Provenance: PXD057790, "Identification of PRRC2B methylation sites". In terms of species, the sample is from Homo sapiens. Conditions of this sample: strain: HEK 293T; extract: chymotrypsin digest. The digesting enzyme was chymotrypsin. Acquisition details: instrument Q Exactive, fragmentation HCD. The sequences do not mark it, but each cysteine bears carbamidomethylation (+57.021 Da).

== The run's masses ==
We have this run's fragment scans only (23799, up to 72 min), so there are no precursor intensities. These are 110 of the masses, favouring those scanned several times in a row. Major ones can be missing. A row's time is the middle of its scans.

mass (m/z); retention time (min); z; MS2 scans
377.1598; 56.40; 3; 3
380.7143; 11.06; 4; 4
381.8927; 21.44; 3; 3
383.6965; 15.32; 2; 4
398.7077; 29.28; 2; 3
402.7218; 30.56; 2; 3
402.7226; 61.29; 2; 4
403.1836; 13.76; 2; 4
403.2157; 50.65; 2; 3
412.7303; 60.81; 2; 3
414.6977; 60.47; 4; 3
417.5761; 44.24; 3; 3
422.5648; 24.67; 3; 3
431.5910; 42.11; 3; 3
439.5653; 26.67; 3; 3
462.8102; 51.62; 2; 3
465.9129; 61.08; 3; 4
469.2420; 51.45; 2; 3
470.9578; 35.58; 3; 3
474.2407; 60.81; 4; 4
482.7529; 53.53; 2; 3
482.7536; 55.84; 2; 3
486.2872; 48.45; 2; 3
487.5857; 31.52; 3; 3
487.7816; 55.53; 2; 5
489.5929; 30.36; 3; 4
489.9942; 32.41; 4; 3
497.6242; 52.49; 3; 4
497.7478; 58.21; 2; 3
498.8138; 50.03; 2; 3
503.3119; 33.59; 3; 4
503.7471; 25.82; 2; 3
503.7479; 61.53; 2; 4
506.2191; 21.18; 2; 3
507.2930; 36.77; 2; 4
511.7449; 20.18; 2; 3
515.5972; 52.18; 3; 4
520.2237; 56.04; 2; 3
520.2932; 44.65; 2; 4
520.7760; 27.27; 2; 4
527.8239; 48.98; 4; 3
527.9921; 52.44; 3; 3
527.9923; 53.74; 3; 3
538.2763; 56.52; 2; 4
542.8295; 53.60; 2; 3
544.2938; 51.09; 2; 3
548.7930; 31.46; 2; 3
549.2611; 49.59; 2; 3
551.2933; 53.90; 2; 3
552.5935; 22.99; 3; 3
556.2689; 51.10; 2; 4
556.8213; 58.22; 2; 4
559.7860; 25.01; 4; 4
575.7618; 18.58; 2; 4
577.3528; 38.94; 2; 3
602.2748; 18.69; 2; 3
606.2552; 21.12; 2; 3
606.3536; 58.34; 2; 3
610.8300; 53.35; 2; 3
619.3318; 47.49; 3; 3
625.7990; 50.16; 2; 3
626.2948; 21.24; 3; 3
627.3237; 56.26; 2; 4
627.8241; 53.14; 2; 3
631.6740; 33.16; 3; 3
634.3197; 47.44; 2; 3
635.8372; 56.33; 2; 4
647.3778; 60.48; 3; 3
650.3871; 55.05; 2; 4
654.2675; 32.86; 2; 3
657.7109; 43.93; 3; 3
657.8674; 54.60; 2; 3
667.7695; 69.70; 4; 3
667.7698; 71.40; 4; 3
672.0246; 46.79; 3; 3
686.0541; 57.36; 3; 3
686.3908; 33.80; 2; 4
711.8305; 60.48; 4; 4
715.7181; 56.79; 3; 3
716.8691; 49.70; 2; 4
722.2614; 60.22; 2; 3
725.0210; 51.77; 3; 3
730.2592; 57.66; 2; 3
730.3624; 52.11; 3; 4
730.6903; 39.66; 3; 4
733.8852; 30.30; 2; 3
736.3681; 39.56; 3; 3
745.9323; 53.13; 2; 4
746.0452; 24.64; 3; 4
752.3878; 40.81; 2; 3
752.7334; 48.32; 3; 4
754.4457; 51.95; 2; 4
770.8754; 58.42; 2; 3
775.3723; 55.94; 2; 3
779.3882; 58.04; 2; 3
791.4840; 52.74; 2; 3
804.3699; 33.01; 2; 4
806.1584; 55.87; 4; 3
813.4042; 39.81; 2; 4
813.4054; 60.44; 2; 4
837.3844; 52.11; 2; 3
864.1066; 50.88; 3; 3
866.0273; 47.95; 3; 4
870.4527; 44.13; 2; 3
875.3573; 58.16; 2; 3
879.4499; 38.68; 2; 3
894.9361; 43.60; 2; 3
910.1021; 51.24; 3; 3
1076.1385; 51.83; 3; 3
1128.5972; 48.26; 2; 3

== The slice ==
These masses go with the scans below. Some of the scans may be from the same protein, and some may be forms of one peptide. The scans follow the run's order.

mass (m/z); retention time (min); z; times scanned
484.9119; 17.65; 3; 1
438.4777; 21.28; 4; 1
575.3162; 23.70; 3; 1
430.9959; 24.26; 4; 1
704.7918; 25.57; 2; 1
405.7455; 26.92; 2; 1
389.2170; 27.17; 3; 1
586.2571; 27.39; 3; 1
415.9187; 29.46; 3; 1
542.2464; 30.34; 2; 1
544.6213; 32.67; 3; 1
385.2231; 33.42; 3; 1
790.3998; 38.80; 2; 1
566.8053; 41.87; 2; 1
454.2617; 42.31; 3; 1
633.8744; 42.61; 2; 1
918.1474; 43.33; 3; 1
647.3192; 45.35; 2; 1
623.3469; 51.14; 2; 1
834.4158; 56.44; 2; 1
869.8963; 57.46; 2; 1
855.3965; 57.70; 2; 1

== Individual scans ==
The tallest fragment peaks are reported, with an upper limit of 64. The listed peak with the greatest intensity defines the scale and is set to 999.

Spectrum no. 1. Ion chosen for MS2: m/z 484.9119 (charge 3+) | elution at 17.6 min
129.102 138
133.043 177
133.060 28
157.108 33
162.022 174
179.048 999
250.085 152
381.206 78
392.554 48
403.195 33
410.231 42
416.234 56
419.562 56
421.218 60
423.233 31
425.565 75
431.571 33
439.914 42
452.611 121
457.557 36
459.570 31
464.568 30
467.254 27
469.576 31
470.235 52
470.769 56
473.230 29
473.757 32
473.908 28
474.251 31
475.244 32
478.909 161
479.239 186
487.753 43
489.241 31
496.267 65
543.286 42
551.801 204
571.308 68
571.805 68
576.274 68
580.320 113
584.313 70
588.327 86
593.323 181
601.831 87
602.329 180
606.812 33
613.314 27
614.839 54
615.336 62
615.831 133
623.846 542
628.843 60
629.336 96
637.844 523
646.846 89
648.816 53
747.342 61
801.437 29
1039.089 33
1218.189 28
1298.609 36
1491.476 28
Matched peaks:
y1	179.05
y2	250.09
y12++	648.82
b5	489.24
b6	576.27
b8++	423.23
b9++	487.75
b10++	551.80
b11++	602.33
b12++	637.84
y6-NH3	747.34
b10-NH3++	543.29
b11-H2O++	593.32
b12-H2O++	628.84
b12-NH3++	629.34
precursor-H2O+++	478.91
precursor-NH3+++	479.24
C(cam) immonium	133.04
Putative peptide: RTSSGSIREKTAC
Assignment confidence: 99%
Other possibilities: none

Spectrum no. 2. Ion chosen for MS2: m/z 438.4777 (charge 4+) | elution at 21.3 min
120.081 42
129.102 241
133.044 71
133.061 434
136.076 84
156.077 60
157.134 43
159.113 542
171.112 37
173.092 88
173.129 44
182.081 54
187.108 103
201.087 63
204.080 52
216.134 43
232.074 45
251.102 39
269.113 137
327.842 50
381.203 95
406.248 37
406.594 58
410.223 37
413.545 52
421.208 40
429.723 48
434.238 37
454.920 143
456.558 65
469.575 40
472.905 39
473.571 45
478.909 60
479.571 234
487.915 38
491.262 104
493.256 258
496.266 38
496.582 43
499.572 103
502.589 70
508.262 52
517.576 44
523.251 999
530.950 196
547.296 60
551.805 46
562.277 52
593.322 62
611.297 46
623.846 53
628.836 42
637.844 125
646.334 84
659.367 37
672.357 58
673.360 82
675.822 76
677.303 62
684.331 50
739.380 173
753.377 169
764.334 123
Matched peaks:
y1	133.06
y13+++	469.58
b10++	551.81
b12++	637.84
b13+++	478.91
b14++	753.38
b14+++	502.59
b11-H2O++	593.32
b12-H2O++	628.84
C(cam) immonium	133.04
Putative peptide: RTSSGSIREKTACAIN
Assignment confidence: 70%
Other possibilities: other (confidence 30%)

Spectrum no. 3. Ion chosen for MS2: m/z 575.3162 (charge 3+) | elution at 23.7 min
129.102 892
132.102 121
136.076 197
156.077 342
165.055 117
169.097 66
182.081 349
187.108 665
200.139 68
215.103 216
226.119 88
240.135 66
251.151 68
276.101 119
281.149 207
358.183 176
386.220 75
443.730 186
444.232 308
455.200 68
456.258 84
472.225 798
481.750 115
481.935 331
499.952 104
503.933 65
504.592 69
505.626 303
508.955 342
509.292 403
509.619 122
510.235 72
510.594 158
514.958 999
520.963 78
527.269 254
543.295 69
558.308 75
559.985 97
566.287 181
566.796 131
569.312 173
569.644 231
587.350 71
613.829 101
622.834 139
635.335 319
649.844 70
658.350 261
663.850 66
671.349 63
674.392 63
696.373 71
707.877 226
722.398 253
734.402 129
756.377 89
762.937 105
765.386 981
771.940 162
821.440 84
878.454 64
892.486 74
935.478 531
Matched peaks:
y1	182.08
y2	281.15
b10++	566.29
b11++	622.83
b12++	658.35
b13++	722.40
b14++	771.94
y12-H2O++	674.39
b11-H2O++	613.83
b12-NH3++	649.84
b14-H2O++	762.94
precursor-H2O+++	569.31
precursor-NH3+++	569.64
Y immonium	136.08
Putative peptide: SDRAKSQTEKLAKVY
Assignment confidence: 90%
Other possibilities: none

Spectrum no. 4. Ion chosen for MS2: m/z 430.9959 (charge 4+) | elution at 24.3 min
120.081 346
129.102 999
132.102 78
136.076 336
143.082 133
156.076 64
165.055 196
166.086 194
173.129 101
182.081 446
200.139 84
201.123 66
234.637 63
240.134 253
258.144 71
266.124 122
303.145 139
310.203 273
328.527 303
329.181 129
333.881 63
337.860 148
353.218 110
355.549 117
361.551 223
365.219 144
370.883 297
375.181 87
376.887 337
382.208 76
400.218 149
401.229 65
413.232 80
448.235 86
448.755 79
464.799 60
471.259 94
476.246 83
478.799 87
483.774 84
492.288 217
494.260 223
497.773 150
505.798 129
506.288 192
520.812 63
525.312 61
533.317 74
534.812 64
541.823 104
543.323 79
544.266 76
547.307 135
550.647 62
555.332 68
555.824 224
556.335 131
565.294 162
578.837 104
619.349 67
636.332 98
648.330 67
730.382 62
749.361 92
Matched peaks:
y1	166.09
y3	365.22
y4	494.26
y5	565.29
y6	636.33
y10++	547.31
y15+++	550.65
b2	143.08
b4++	200.14
b9++	478.80
b10++	543.32
b11++	578.84
y4-H2O	476.25
b10-NH3++	534.81
internal AEK	329.18
internal AAEK	400.22
F immonium	120.08
Putative peptide: AAKKTQKTVEAAEKAF
Assignment confidence: 99%
Other possibilities: none

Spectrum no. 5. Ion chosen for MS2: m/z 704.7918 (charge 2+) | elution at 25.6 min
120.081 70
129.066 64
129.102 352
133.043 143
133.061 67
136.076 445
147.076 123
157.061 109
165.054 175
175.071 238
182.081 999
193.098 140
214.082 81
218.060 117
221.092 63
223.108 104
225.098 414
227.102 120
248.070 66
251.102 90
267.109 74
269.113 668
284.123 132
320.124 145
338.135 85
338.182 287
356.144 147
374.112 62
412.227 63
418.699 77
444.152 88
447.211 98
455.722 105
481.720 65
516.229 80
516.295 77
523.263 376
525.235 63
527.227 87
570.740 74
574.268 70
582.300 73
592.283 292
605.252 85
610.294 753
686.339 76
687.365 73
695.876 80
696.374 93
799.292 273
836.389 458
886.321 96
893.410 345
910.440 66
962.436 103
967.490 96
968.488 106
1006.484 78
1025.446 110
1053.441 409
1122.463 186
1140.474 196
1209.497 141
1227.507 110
Matched peaks:
y1	182.08
y2	269.11
y3	356.14
y7	799.29
y8	886.32
b2	225.10
b3	338.18
b5	523.26
b6	610.29
b8	836.39
b8++	418.70
b9	893.41
b9++	447.21
b10	1053.44
b10++	527.23
b11	1140.47
b11++	570.74
b12	1227.51
y2-H2O	251.10
y3-H2O	338.14
b6-H2O	592.28
b11-H2O	1122.46
b12-H2O	1209.50
b12-H2O++	605.25
a6	582.30
a10	1025.45
internal SS-CO	147.08
internal SS-H2O	157.06
internal SS	175.07
internal GC	218.06
internal PE	227.10
internal CS	248.07
internal PEG	284.12
internal PEGC	444.15
C(cam) immonium	133.04
Y immonium	136.08
Putative peptide: SHLGQSPEGCSSY
Assignment confidence: 99%
Other possibilities: none

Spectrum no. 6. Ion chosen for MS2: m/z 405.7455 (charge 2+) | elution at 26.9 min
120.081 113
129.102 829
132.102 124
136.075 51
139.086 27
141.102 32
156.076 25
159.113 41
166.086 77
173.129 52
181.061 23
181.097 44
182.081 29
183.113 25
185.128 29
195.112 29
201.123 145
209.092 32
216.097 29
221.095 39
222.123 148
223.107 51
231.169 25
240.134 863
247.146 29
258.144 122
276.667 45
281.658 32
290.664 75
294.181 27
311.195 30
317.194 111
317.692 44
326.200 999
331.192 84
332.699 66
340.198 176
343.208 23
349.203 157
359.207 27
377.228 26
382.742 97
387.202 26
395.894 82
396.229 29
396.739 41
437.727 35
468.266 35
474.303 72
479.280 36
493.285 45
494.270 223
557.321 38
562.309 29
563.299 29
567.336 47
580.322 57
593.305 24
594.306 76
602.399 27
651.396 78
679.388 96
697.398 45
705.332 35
Matched peaks:
y1	132.10
y2	231.17
y4	474.30
y5	602.40
b2	209.09
b4	493.29
b4++	247.15
b5	580.32
b5++	290.66
b6	679.39
b6++	340.20
b5-H2O	562.31
b5-NH3	563.30
b5-H2O++	281.66
b6-H2O++	331.19
a2	181.10
a6	651.40
precursor-H2O++	396.74
Putative peptide: [Gln->pyro-Glu]-QPKRSVL
Assignment confidence: 75%
Other possibilities: other (confidence 25%)

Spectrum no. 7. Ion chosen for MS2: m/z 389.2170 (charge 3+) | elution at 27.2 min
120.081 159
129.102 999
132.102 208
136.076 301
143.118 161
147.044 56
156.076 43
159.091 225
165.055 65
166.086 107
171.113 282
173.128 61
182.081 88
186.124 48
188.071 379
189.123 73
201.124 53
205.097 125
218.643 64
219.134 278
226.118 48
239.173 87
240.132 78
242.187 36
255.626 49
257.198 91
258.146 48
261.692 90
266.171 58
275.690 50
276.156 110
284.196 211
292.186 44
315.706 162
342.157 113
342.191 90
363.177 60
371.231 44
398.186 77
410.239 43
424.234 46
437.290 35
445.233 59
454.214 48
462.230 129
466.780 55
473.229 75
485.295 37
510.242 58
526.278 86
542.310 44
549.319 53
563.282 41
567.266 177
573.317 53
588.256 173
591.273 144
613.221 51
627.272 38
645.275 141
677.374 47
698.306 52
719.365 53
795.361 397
Matched peaks:
y1	205.10
y2	342.16
y4	510.24
y4++	255.63
y5	567.27
y6	698.31
y7	795.36
y7++	398.19
y8++	462.23
y9++	526.28
b2	242.19
internal GPA	226.12
internal GPAH	363.18
internal PMGPA	454.21
internal PMGPAH	591.27
W immonium	159.09
Putative peptide: LKKPMGPAHW selected as M+1
Assignment confidence: 99%
Other possibilities: none

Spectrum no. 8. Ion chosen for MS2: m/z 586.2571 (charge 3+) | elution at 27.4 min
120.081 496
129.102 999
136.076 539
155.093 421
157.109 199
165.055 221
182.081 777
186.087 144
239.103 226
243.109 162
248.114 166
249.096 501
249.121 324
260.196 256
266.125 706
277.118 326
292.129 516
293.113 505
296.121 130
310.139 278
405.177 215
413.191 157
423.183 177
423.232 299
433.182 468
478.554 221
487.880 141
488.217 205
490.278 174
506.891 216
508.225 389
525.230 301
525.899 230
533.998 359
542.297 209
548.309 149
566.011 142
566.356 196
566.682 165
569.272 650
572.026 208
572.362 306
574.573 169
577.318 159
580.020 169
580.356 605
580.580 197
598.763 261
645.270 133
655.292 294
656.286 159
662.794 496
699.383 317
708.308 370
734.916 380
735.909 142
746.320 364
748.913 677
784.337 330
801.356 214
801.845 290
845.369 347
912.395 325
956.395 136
Matched peaks:
y1	182.08
y2	239.10
y3	296.12
y4	433.18
y6	708.31
y7	845.37
y7++	423.18
y13++	746.32
b2	266.13
b5	508.23
b6	655.29
b7	784.34
b8	912.40
b9++	525.23
b10++	598.76
b11++	662.79
y8-NH3	956.40
y14-H2O++	801.36
y14-NH3++	801.85
b2-H2O	248.11
b2-NH3	249.10
precursor-NH3+++	580.58
internal QG	186.09
internal QGG	243.11
internal FE-CO	249.12
internal FE	277.12
internal QFE	405.18
internal QHF	413.19
F immonium	120.08
Y immonium	136.08
Putative peptide: HQGGQFEQHFQHGGY
Assignment confidence: 99%
Other possibilities: none

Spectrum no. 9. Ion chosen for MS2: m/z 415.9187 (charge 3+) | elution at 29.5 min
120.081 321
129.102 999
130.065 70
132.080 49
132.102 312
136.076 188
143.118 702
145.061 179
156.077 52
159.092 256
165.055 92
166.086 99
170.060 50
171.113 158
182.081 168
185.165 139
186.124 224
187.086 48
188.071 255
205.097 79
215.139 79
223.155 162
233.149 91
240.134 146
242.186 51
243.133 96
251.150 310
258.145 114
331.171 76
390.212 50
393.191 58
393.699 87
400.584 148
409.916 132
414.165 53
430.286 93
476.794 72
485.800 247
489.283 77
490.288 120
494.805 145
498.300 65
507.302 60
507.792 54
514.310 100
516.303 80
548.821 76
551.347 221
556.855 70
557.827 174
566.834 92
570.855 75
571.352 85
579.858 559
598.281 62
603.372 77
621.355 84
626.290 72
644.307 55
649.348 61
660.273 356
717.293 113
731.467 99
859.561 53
Matched peaks:
y1	132.10
y2	233.15
y4	490.29
y5	603.37
y6	731.47
y7	859.56
y7++	430.29
y8++	494.81
y9++	551.35
y10++	579.86
b2	145.06
b3	258.15
b9++	507.30
b10++	557.83
y2-H2O	215.14
y8-H2O++	485.80
y10-H2O++	570.86
b3-H2O	240.13
b9-H2O++	498.30
b10-H2O++	548.82
precursor-H2O+++	409.92
y10-H2O++ isotope	571.35
Putative peptide: SGIEKKLKETL
Assignment confidence: 99%
Other possibilities: none

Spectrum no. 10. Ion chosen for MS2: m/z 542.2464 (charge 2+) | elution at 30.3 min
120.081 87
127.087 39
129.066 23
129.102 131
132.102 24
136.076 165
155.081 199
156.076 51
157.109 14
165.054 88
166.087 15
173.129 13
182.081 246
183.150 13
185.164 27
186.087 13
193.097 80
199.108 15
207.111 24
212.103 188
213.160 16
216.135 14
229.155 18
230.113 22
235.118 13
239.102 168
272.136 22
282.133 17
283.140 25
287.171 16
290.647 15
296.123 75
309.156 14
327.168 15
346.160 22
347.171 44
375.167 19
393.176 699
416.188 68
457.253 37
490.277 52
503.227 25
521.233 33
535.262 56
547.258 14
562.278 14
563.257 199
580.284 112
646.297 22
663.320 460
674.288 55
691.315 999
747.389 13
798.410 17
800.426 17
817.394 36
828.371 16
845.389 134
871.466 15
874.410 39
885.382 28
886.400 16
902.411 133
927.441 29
Matched peaks:
y1	182.08
y2	239.10
y3	296.12
y4	393.18
y5	521.23
b2	272.14
b4	416.19
b5	563.26
b5++	282.13
b6	691.32
b6++	346.16
b8	845.39
b9	902.41
y4-H2O	375.17
b6-NH3	674.29
b9-NH3	885.38
a5	535.26
a6	663.32
a8	817.39
a9	874.41
internal PG-CO	127.09
internal PG	155.08
internal PGG	212.10
internal QPG	283.14
F immonium	120.08
Y immonium	136.08
Putative peptide: RDSGFQPGGY
Assignment confidence: 99%
Other possibilities: none

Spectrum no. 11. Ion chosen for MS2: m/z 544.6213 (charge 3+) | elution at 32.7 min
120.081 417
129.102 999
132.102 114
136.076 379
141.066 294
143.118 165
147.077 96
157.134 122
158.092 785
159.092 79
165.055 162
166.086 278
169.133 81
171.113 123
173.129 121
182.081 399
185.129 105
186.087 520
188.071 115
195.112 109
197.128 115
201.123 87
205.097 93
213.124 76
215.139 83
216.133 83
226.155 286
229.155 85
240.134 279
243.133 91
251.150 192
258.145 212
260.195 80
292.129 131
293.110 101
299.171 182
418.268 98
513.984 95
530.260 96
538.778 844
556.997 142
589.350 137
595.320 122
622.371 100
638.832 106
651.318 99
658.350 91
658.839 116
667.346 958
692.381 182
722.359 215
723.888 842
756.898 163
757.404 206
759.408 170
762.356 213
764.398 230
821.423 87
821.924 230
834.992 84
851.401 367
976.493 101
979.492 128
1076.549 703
Matched peaks:
y1	182.08
y5	651.32
y6	722.36
y7	851.40
y8	979.49
y9	1076.55
y9++	538.78
y10++	595.32
y11++	638.83
y12++	667.35
y13++	723.89
y14++	759.41
b2	186.09
b3	299.17
y9-NH3++	530.26
y12-NH3++	658.84
a2	158.09
internal LG-CO	143.12
internal AL-CO	157.13
internal LG	171.11
internal SL-CO	173.13
internal AL	185.13
internal SL	201.12
internal PK	226.16
internal KE-H2O	240.13
internal KE	258.15
Y immonium	136.08
Putative peptide: NALGSLPKEAARQNY
Assignment confidence: 99%
Other possibilities: none

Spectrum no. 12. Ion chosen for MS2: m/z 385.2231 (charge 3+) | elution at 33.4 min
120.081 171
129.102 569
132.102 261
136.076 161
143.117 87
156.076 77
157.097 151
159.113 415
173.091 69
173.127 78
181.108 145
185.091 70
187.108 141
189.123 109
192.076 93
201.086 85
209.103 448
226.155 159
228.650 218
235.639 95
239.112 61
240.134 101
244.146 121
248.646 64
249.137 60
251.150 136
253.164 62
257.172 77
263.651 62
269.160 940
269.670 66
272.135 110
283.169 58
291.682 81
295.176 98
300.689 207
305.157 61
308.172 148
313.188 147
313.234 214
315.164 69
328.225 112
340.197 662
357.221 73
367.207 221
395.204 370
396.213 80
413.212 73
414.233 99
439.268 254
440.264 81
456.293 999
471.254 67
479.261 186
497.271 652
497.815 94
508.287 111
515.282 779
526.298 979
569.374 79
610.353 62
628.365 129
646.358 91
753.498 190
Matched peaks:
y1	132.10
y2	269.16
y3	340.20
y4	439.27
y5	526.30
y5++	263.65
b2	185.09
b3	313.19
b3++	157.10
b4	414.23
b5	515.28
b6	628.37
y2-H2O	251.15
y5-H2O	508.29
b3-H2O	295.18
b5-H2O	497.27
b5-H2O++	249.14
b6-H2O	610.35
internal SV-CO	159.11
internal AH-CO	181.11
internal SV	187.11
internal AH	209.10
internal PK	226.16
internal VAH	308.17
internal SVAH	395.20
Putative peptide: SPKTTISVAHL
Assignment confidence: 99%
Other possibilities: none

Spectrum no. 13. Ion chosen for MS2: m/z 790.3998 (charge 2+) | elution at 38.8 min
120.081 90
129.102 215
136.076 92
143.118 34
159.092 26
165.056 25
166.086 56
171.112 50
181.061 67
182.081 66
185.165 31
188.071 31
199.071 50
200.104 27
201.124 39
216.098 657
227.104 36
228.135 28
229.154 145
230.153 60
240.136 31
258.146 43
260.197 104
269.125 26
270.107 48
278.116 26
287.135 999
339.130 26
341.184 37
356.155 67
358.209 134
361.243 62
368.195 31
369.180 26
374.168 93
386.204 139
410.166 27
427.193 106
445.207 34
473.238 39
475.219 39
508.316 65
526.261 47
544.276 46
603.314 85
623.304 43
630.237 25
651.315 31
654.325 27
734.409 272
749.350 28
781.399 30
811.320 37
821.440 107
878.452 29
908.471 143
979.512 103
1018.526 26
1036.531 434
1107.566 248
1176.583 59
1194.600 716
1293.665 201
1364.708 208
Matched peaks:
y2	260.20
y3	361.24
y4	508.32
y6	734.41
y7	821.44
y8	908.47
y9	979.51
y10	1036.53
y11	1107.57
y12	1194.60
y13	1293.67
y14	1364.71
b2	216.10
b3	287.14
b4	386.20
b5	473.24
b6	544.28
y10-H2O	1018.53
y12-H2O	1176.58
b2-NH3	199.07
b3-H2O	269.13
b3-NH3	270.11
b4-H2O	368.20
b4-NH3	369.18
b6-H2O	526.26
b8-H2O	654.33
a4	358.21
precursor-H2O++	781.40
internal AV-CO	143.12
internal AV	171.11
internal QA	200.10
internal PE	227.10
internal AVS-H2O	240.14
internal AVS	258.15
internal PEF	374.17
internal PEFT	475.22
internal PEFTK	603.31
F immonium	120.08
Putative peptide: SQAVSAGASSPEFTKL
Assignment confidence: 99%
Other possibilities: none

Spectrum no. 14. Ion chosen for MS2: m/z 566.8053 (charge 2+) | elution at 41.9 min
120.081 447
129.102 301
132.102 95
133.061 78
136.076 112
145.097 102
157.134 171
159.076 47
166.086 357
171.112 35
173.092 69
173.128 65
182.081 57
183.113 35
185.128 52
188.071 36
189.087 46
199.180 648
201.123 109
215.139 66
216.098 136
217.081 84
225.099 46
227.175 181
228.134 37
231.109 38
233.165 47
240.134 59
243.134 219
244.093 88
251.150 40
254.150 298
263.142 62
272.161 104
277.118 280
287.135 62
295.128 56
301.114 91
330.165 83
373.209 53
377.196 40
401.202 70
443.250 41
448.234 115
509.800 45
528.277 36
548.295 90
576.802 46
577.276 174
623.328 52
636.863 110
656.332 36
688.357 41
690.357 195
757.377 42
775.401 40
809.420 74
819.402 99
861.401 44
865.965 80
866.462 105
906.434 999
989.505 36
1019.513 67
Matched peaks:
y3	377.20
y4	448.23
y5	577.28
y6	690.36
y7	819.40
y8	906.43
y9	1019.51
b2	227.18
b4	443.25
y7-H2O++	401.20
a2	199.18
internal ISE	330.17
Putative peptide: LISELEAARM
Assignment confidence: 99%
Other possibilities: none

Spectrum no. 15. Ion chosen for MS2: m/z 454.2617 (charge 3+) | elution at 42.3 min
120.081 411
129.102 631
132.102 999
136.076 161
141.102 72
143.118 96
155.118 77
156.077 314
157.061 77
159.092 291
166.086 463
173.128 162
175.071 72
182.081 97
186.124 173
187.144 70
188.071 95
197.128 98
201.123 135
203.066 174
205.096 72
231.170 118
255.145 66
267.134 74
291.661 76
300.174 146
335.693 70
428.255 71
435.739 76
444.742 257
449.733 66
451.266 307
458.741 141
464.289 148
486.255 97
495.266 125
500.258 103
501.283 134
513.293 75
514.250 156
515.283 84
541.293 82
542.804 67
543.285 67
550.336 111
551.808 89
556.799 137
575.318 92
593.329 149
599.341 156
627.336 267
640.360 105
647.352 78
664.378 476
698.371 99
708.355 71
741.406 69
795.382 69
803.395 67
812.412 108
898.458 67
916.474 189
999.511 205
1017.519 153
Matched peaks:
y1	132.10
y2	231.17
b8	803.40
b9	916.47
b9++	458.74
b10++	515.28
b9-H2O	898.46
b9-H2O++	449.73
b11-H2O++	556.80
Putative peptide: KAASKDDSIITVL
Assignment confidence: 90%
Other possibilities: none

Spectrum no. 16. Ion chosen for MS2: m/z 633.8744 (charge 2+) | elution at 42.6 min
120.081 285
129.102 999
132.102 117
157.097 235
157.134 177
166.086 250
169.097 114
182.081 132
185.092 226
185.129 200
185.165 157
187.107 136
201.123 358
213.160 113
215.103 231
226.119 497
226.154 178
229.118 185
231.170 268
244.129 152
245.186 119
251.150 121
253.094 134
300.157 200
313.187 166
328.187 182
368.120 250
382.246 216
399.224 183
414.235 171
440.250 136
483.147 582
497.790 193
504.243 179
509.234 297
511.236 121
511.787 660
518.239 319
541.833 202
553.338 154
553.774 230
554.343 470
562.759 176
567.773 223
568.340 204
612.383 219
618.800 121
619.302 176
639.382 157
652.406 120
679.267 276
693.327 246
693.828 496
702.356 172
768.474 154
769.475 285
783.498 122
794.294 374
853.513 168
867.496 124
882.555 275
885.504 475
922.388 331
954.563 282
Relative to scan 12, this peptide measures about 113.09 Da heavier. Shared peaks include scan 12's b2, b3, b4 and y1. Moved by the same mass: that scan's y2 to 382.25 (y3 here), y5 to 639.38 (y6 here).
Matched peaks:
y1	132.10
y2	245.19
y3	382.25
y6	639.38
y8	853.51
y9	954.56
y10++	541.83
b2	185.09
b3	313.19
b4	414.24
b9	885.50
b10++	511.79
b8-NH3++	399.22
b9-H2O	867.50
a2	157.10
Putative peptide: SPKTTISVAHLL
Assignment confidence: 99%
Other possibilities: none

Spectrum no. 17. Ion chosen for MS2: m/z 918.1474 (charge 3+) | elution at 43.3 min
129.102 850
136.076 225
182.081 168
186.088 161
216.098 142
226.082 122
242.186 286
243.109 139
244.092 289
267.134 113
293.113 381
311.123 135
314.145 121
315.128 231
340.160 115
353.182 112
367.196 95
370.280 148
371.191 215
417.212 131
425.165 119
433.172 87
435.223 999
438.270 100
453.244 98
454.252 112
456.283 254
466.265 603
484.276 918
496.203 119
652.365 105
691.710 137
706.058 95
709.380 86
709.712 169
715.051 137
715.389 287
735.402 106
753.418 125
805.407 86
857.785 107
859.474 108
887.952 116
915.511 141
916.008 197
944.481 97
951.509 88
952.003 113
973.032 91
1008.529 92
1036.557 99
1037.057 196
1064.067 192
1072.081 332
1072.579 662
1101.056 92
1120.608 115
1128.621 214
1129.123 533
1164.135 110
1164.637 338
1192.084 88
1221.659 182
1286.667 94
Matched peaks:
y1	182.08
y2	311.12
y3	425.17
y4	496.20
b2	242.19
b3	370.28
b16++	915.51
b18++	1036.56
b19++	1072.08
b20++	1128.62
b21++	1164.14
y2-H2O	293.11
Y immonium	136.08
b16++ isotope	916.01
b18++ isotope	1037.06
b19++ isotope	1072.58
b20++ isotope	1129.12
b21++ isotope	1164.64
Putative peptide: LKKPMGPAHWEKIEAINQAIANEY selected as M+1
Assignment confidence: 85%
Other possibilities: other (confidence 15%)

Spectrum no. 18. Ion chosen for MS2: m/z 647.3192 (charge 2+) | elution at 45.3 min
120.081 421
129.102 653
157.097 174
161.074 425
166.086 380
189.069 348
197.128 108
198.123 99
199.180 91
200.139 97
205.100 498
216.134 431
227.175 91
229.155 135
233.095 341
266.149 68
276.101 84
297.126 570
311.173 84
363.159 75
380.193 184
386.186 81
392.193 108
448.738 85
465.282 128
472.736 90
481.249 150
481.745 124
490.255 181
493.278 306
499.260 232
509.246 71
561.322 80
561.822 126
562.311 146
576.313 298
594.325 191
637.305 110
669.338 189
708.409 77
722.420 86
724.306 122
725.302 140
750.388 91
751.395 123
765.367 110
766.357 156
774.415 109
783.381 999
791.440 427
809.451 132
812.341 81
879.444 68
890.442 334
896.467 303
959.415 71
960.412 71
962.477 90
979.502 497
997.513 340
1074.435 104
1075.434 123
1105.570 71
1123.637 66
Matched peaks:
y1	166.09
y2	297.13
y8	890.44
y10	1105.57
b2	189.07
b3	276.10
b7	669.34
b8	783.38
b8++	392.19
b9	896.47
b9++	448.74
b10	997.51
b10++	499.26
b4-H2O	386.19
b8-H2O	765.37
b8-NH3	766.36
b9-NH3	879.44
b10-H2O	979.50
b10-H2O++	490.26
a2	161.07
internal SK-H2O	198.12
internal TM-CO	205.10
internal SK	216.13
internal TM	233.10
internal PPA	266.15
internal PPAN	380.19
internal PPANI	493.28
internal PPANIT	594.33
F immonium	120.08
Putative peptide: GMSKPPANITMF
Assignment confidence: 99%
Other possibilities: none
Probable second peptide in the scan: SHQGVQLIDFSPCERY (3+), giving b5 509.25, b6 637.31, y5 724.31, b7 750.39

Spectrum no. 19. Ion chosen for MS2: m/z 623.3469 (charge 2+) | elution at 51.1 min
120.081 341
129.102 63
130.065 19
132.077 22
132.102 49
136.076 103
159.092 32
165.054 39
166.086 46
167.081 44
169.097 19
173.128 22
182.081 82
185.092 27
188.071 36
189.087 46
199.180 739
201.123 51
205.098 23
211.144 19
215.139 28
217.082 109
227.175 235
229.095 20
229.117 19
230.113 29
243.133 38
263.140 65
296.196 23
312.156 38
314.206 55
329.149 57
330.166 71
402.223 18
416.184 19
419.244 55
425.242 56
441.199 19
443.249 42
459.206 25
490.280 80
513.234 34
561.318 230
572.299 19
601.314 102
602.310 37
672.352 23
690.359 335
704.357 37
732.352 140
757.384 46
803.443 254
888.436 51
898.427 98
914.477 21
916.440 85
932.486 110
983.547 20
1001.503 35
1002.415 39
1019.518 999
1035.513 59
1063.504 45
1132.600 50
Compared with scan 14, this peptide measures about 113.08 Da heavier. The peaks in common include that scan's b2 and b4. Moved by the same mass: scan 14's y3 to 490.28 (y4 here), y4 to 561.32 (y5 here), y5 to 690.36 (y6 here), y6 to 803.44 (y7 here), y7 to 932.49 (y8 here).
Matched peaks:
y1	132.10
y2	263.14
y3	419.24
y4	490.28
y5	561.32
y6	690.36
y7	803.44
y7++	402.22
y8	932.49
y9	1019.52
y10	1132.60
b2	227.18
b3	314.21
b4	443.25
b9	983.55
y6-H2O	672.35
y8-H2O	914.48
y9-H2O	1001.50
b3-H2O	296.20
b4-H2O	425.24
a2	199.18
internal IS-CO	173.13
internal SE-CO	189.09
internal IS	201.12
internal EL-CO	215.14
internal SE	217.08
internal EL	243.13
internal ISE-H2O	312.16
internal ISE	330.17
internal SELE	459.21
Putative peptide: LISELEAARML
Assignment confidence: 99%
Other possibilities: none

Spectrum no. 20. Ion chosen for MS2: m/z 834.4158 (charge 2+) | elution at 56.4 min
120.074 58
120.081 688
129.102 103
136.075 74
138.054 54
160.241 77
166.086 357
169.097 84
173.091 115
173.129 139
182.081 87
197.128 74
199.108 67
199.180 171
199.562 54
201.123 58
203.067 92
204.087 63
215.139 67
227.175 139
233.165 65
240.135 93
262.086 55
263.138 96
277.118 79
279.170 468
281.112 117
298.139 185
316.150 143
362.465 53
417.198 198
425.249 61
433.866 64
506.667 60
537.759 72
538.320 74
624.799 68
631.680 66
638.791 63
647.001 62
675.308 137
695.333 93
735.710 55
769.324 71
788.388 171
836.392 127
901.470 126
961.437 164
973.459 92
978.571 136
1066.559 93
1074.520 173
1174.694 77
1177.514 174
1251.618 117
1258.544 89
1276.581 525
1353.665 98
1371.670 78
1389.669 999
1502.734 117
Matched peaks:
y1	166.09
y2	279.17
y9	1066.56
y11	1251.62
b2	203.07
b3	316.15
b4	417.20
b8	836.39
b11	1177.51
b12	1276.58
b12++	638.79
b13	1389.67
b13++	695.33
b14	1502.73
b3-H2O	298.14
b13-H2O	1371.67
internal SL-CO	173.13
internal LT-H2O	197.13
internal LL-CO	199.18
internal SL	201.12
internal LT	215.14
internal LL	227.18
internal PHPEDV	675.31
F immonium	120.08
Putative peptide: DSLTGQPHPEDVLLF
Assignment confidence: 99%
Other possibilities: none

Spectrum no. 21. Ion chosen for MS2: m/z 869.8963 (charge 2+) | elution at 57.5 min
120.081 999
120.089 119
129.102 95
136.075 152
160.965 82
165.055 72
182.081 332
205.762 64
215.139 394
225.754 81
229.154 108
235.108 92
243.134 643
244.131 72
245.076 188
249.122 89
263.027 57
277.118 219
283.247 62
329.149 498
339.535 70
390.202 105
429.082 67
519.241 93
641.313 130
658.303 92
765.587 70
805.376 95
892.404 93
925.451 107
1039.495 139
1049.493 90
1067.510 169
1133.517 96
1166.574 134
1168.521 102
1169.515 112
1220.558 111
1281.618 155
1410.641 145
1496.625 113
Matched peaks:
y1	182.08
y2	329.15
y9	1133.52
y10	1220.56
b2	243.13
b3	390.20
b4	519.24
b9	1067.51
b10	1166.57
b11	1281.62
b11++	641.31
b12	1410.64
b9-H2O	1049.49
a2	215.14
internal SF	235.11
internal DK	244.13
internal DE	245.08
internal EF-CO	249.12
internal EF	277.12
F immonium	120.08
Y immonium	136.08
Putative peptide: IEFESFDKAVDEFY
Assignment confidence: 99%
Other possibilities: none

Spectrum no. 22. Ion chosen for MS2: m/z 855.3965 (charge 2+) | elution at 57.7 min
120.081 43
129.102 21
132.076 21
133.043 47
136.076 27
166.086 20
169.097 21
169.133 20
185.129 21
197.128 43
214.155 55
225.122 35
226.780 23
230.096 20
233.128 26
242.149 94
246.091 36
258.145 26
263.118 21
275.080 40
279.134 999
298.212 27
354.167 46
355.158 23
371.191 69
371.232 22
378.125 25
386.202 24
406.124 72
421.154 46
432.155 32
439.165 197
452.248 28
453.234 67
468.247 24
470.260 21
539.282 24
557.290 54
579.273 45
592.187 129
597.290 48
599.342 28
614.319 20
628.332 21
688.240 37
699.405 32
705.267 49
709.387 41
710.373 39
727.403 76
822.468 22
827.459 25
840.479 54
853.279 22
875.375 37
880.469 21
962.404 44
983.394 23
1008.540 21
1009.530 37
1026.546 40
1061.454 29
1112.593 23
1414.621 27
Matched peaks:
y2	279.13
y3	439.17
y8	983.39
b2	242.15
b3	371.19
b4	470.26
b5	557.29
b6	614.32
b7	727.40
b8	840.48
b10	1026.55
y3-H2O	421.15
y7-NH3	853.28
b2-NH3	225.12
b3-NH3	354.17
b4-H2O	452.25
b4-NH3	453.23
b5-H2O	539.28
b6-NH3	597.29
b7-H2O	709.39
b7-NH3	710.37
b8-H2O	822.47
b9-NH3	880.47
b10-H2O	1008.54
b10-NH3	1009.53
b13-NH3	1414.62
a2	214.16
a7	699.41
internal MN	246.09
internal SGL	258.15
internal NC	275.08
internal MNC	406.12
internal GEMN	432.16
C(cam) immonium	133.04
Y immonium	136.08
Putative peptide: QLEVSGLLGEMNCPY
Assignment confidence: 99%
Other possibilities: none

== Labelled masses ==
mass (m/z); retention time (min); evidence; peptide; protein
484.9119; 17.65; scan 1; RTSSGSIREKTAC; FAM98A
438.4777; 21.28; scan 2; RTSSGSIREKTACAIN (uncertain); FAM98A, if the peptide is right
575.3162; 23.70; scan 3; SDRAKSQTEKLAKVY; FAM98A
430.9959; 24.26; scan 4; AAKKTQKTVEAAEKAF; NEMF
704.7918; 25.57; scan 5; SHLGQSPEGCSSY; ECI2
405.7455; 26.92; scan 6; [Gln->pyro-Glu]-QPKRSVL (uncertain); FAM98A, if the peptide is right
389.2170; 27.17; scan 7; LKKPMGPAHW selected as M+1; FAM98A
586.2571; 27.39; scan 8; HQGGQFEQHFQHGGY; FAM98A
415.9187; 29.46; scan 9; SGIEKKLKETL; FAM98A
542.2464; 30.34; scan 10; RDSGFQPGGY; FAM98A
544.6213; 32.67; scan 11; NALGSLPKEAARQNY; ECI2
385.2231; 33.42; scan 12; SPKTTISVAHL; FAM98A
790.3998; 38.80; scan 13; SQAVSAGASSPEFTKL; FAM98A
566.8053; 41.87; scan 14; LISELEAARM; FAM98A
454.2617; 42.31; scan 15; KAASKDDSIITVL; ECI2
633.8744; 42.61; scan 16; SPKTTISVAHLL; FAM98A
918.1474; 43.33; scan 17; LKKPMGPAHWEKIEAINQAIANEY selected as M+1; FAM98A
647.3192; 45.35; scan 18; GMSKPPANITMF; FAM98A
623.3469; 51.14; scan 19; LISELEAARML; FAM98A
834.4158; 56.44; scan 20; DSLTGQPHPEDVLLF; NEMF
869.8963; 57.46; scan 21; IEFESFDKAVDEFY; NEMF
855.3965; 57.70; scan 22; QLEVSGLLGEMNCPY; FAM98A

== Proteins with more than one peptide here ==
- Scans 1, 3, 7, 8, 9, 10, 12, 13, 14, 16, 17, 18, 19 and 22: 14 peptides of Protein FAM98A (FAM98A, Q8NCA5). These scans cover residues 30-45, 76-90, 115-125, 154-165, 169-179, 192-215, 236-250, 258-269, 280-292, 400-409 and 489-503 of its 518 residues. Scans 2 and 6 may belong here too.
- Scans 4, 20 and 21: 3 peptides of Ribosome quality control complex subunit NEMF (NEMF, O60524). These scans cover residues 287-300, 483-498 and 981-995 of its 1076 residues.
- Scans 5, 11 and 15: 3 peptides of Enoyl-CoA delta isomerase 2 (ECI2, O75521). These scans cover residues 97-111, 177-189 and 273-285 of its 394 residues.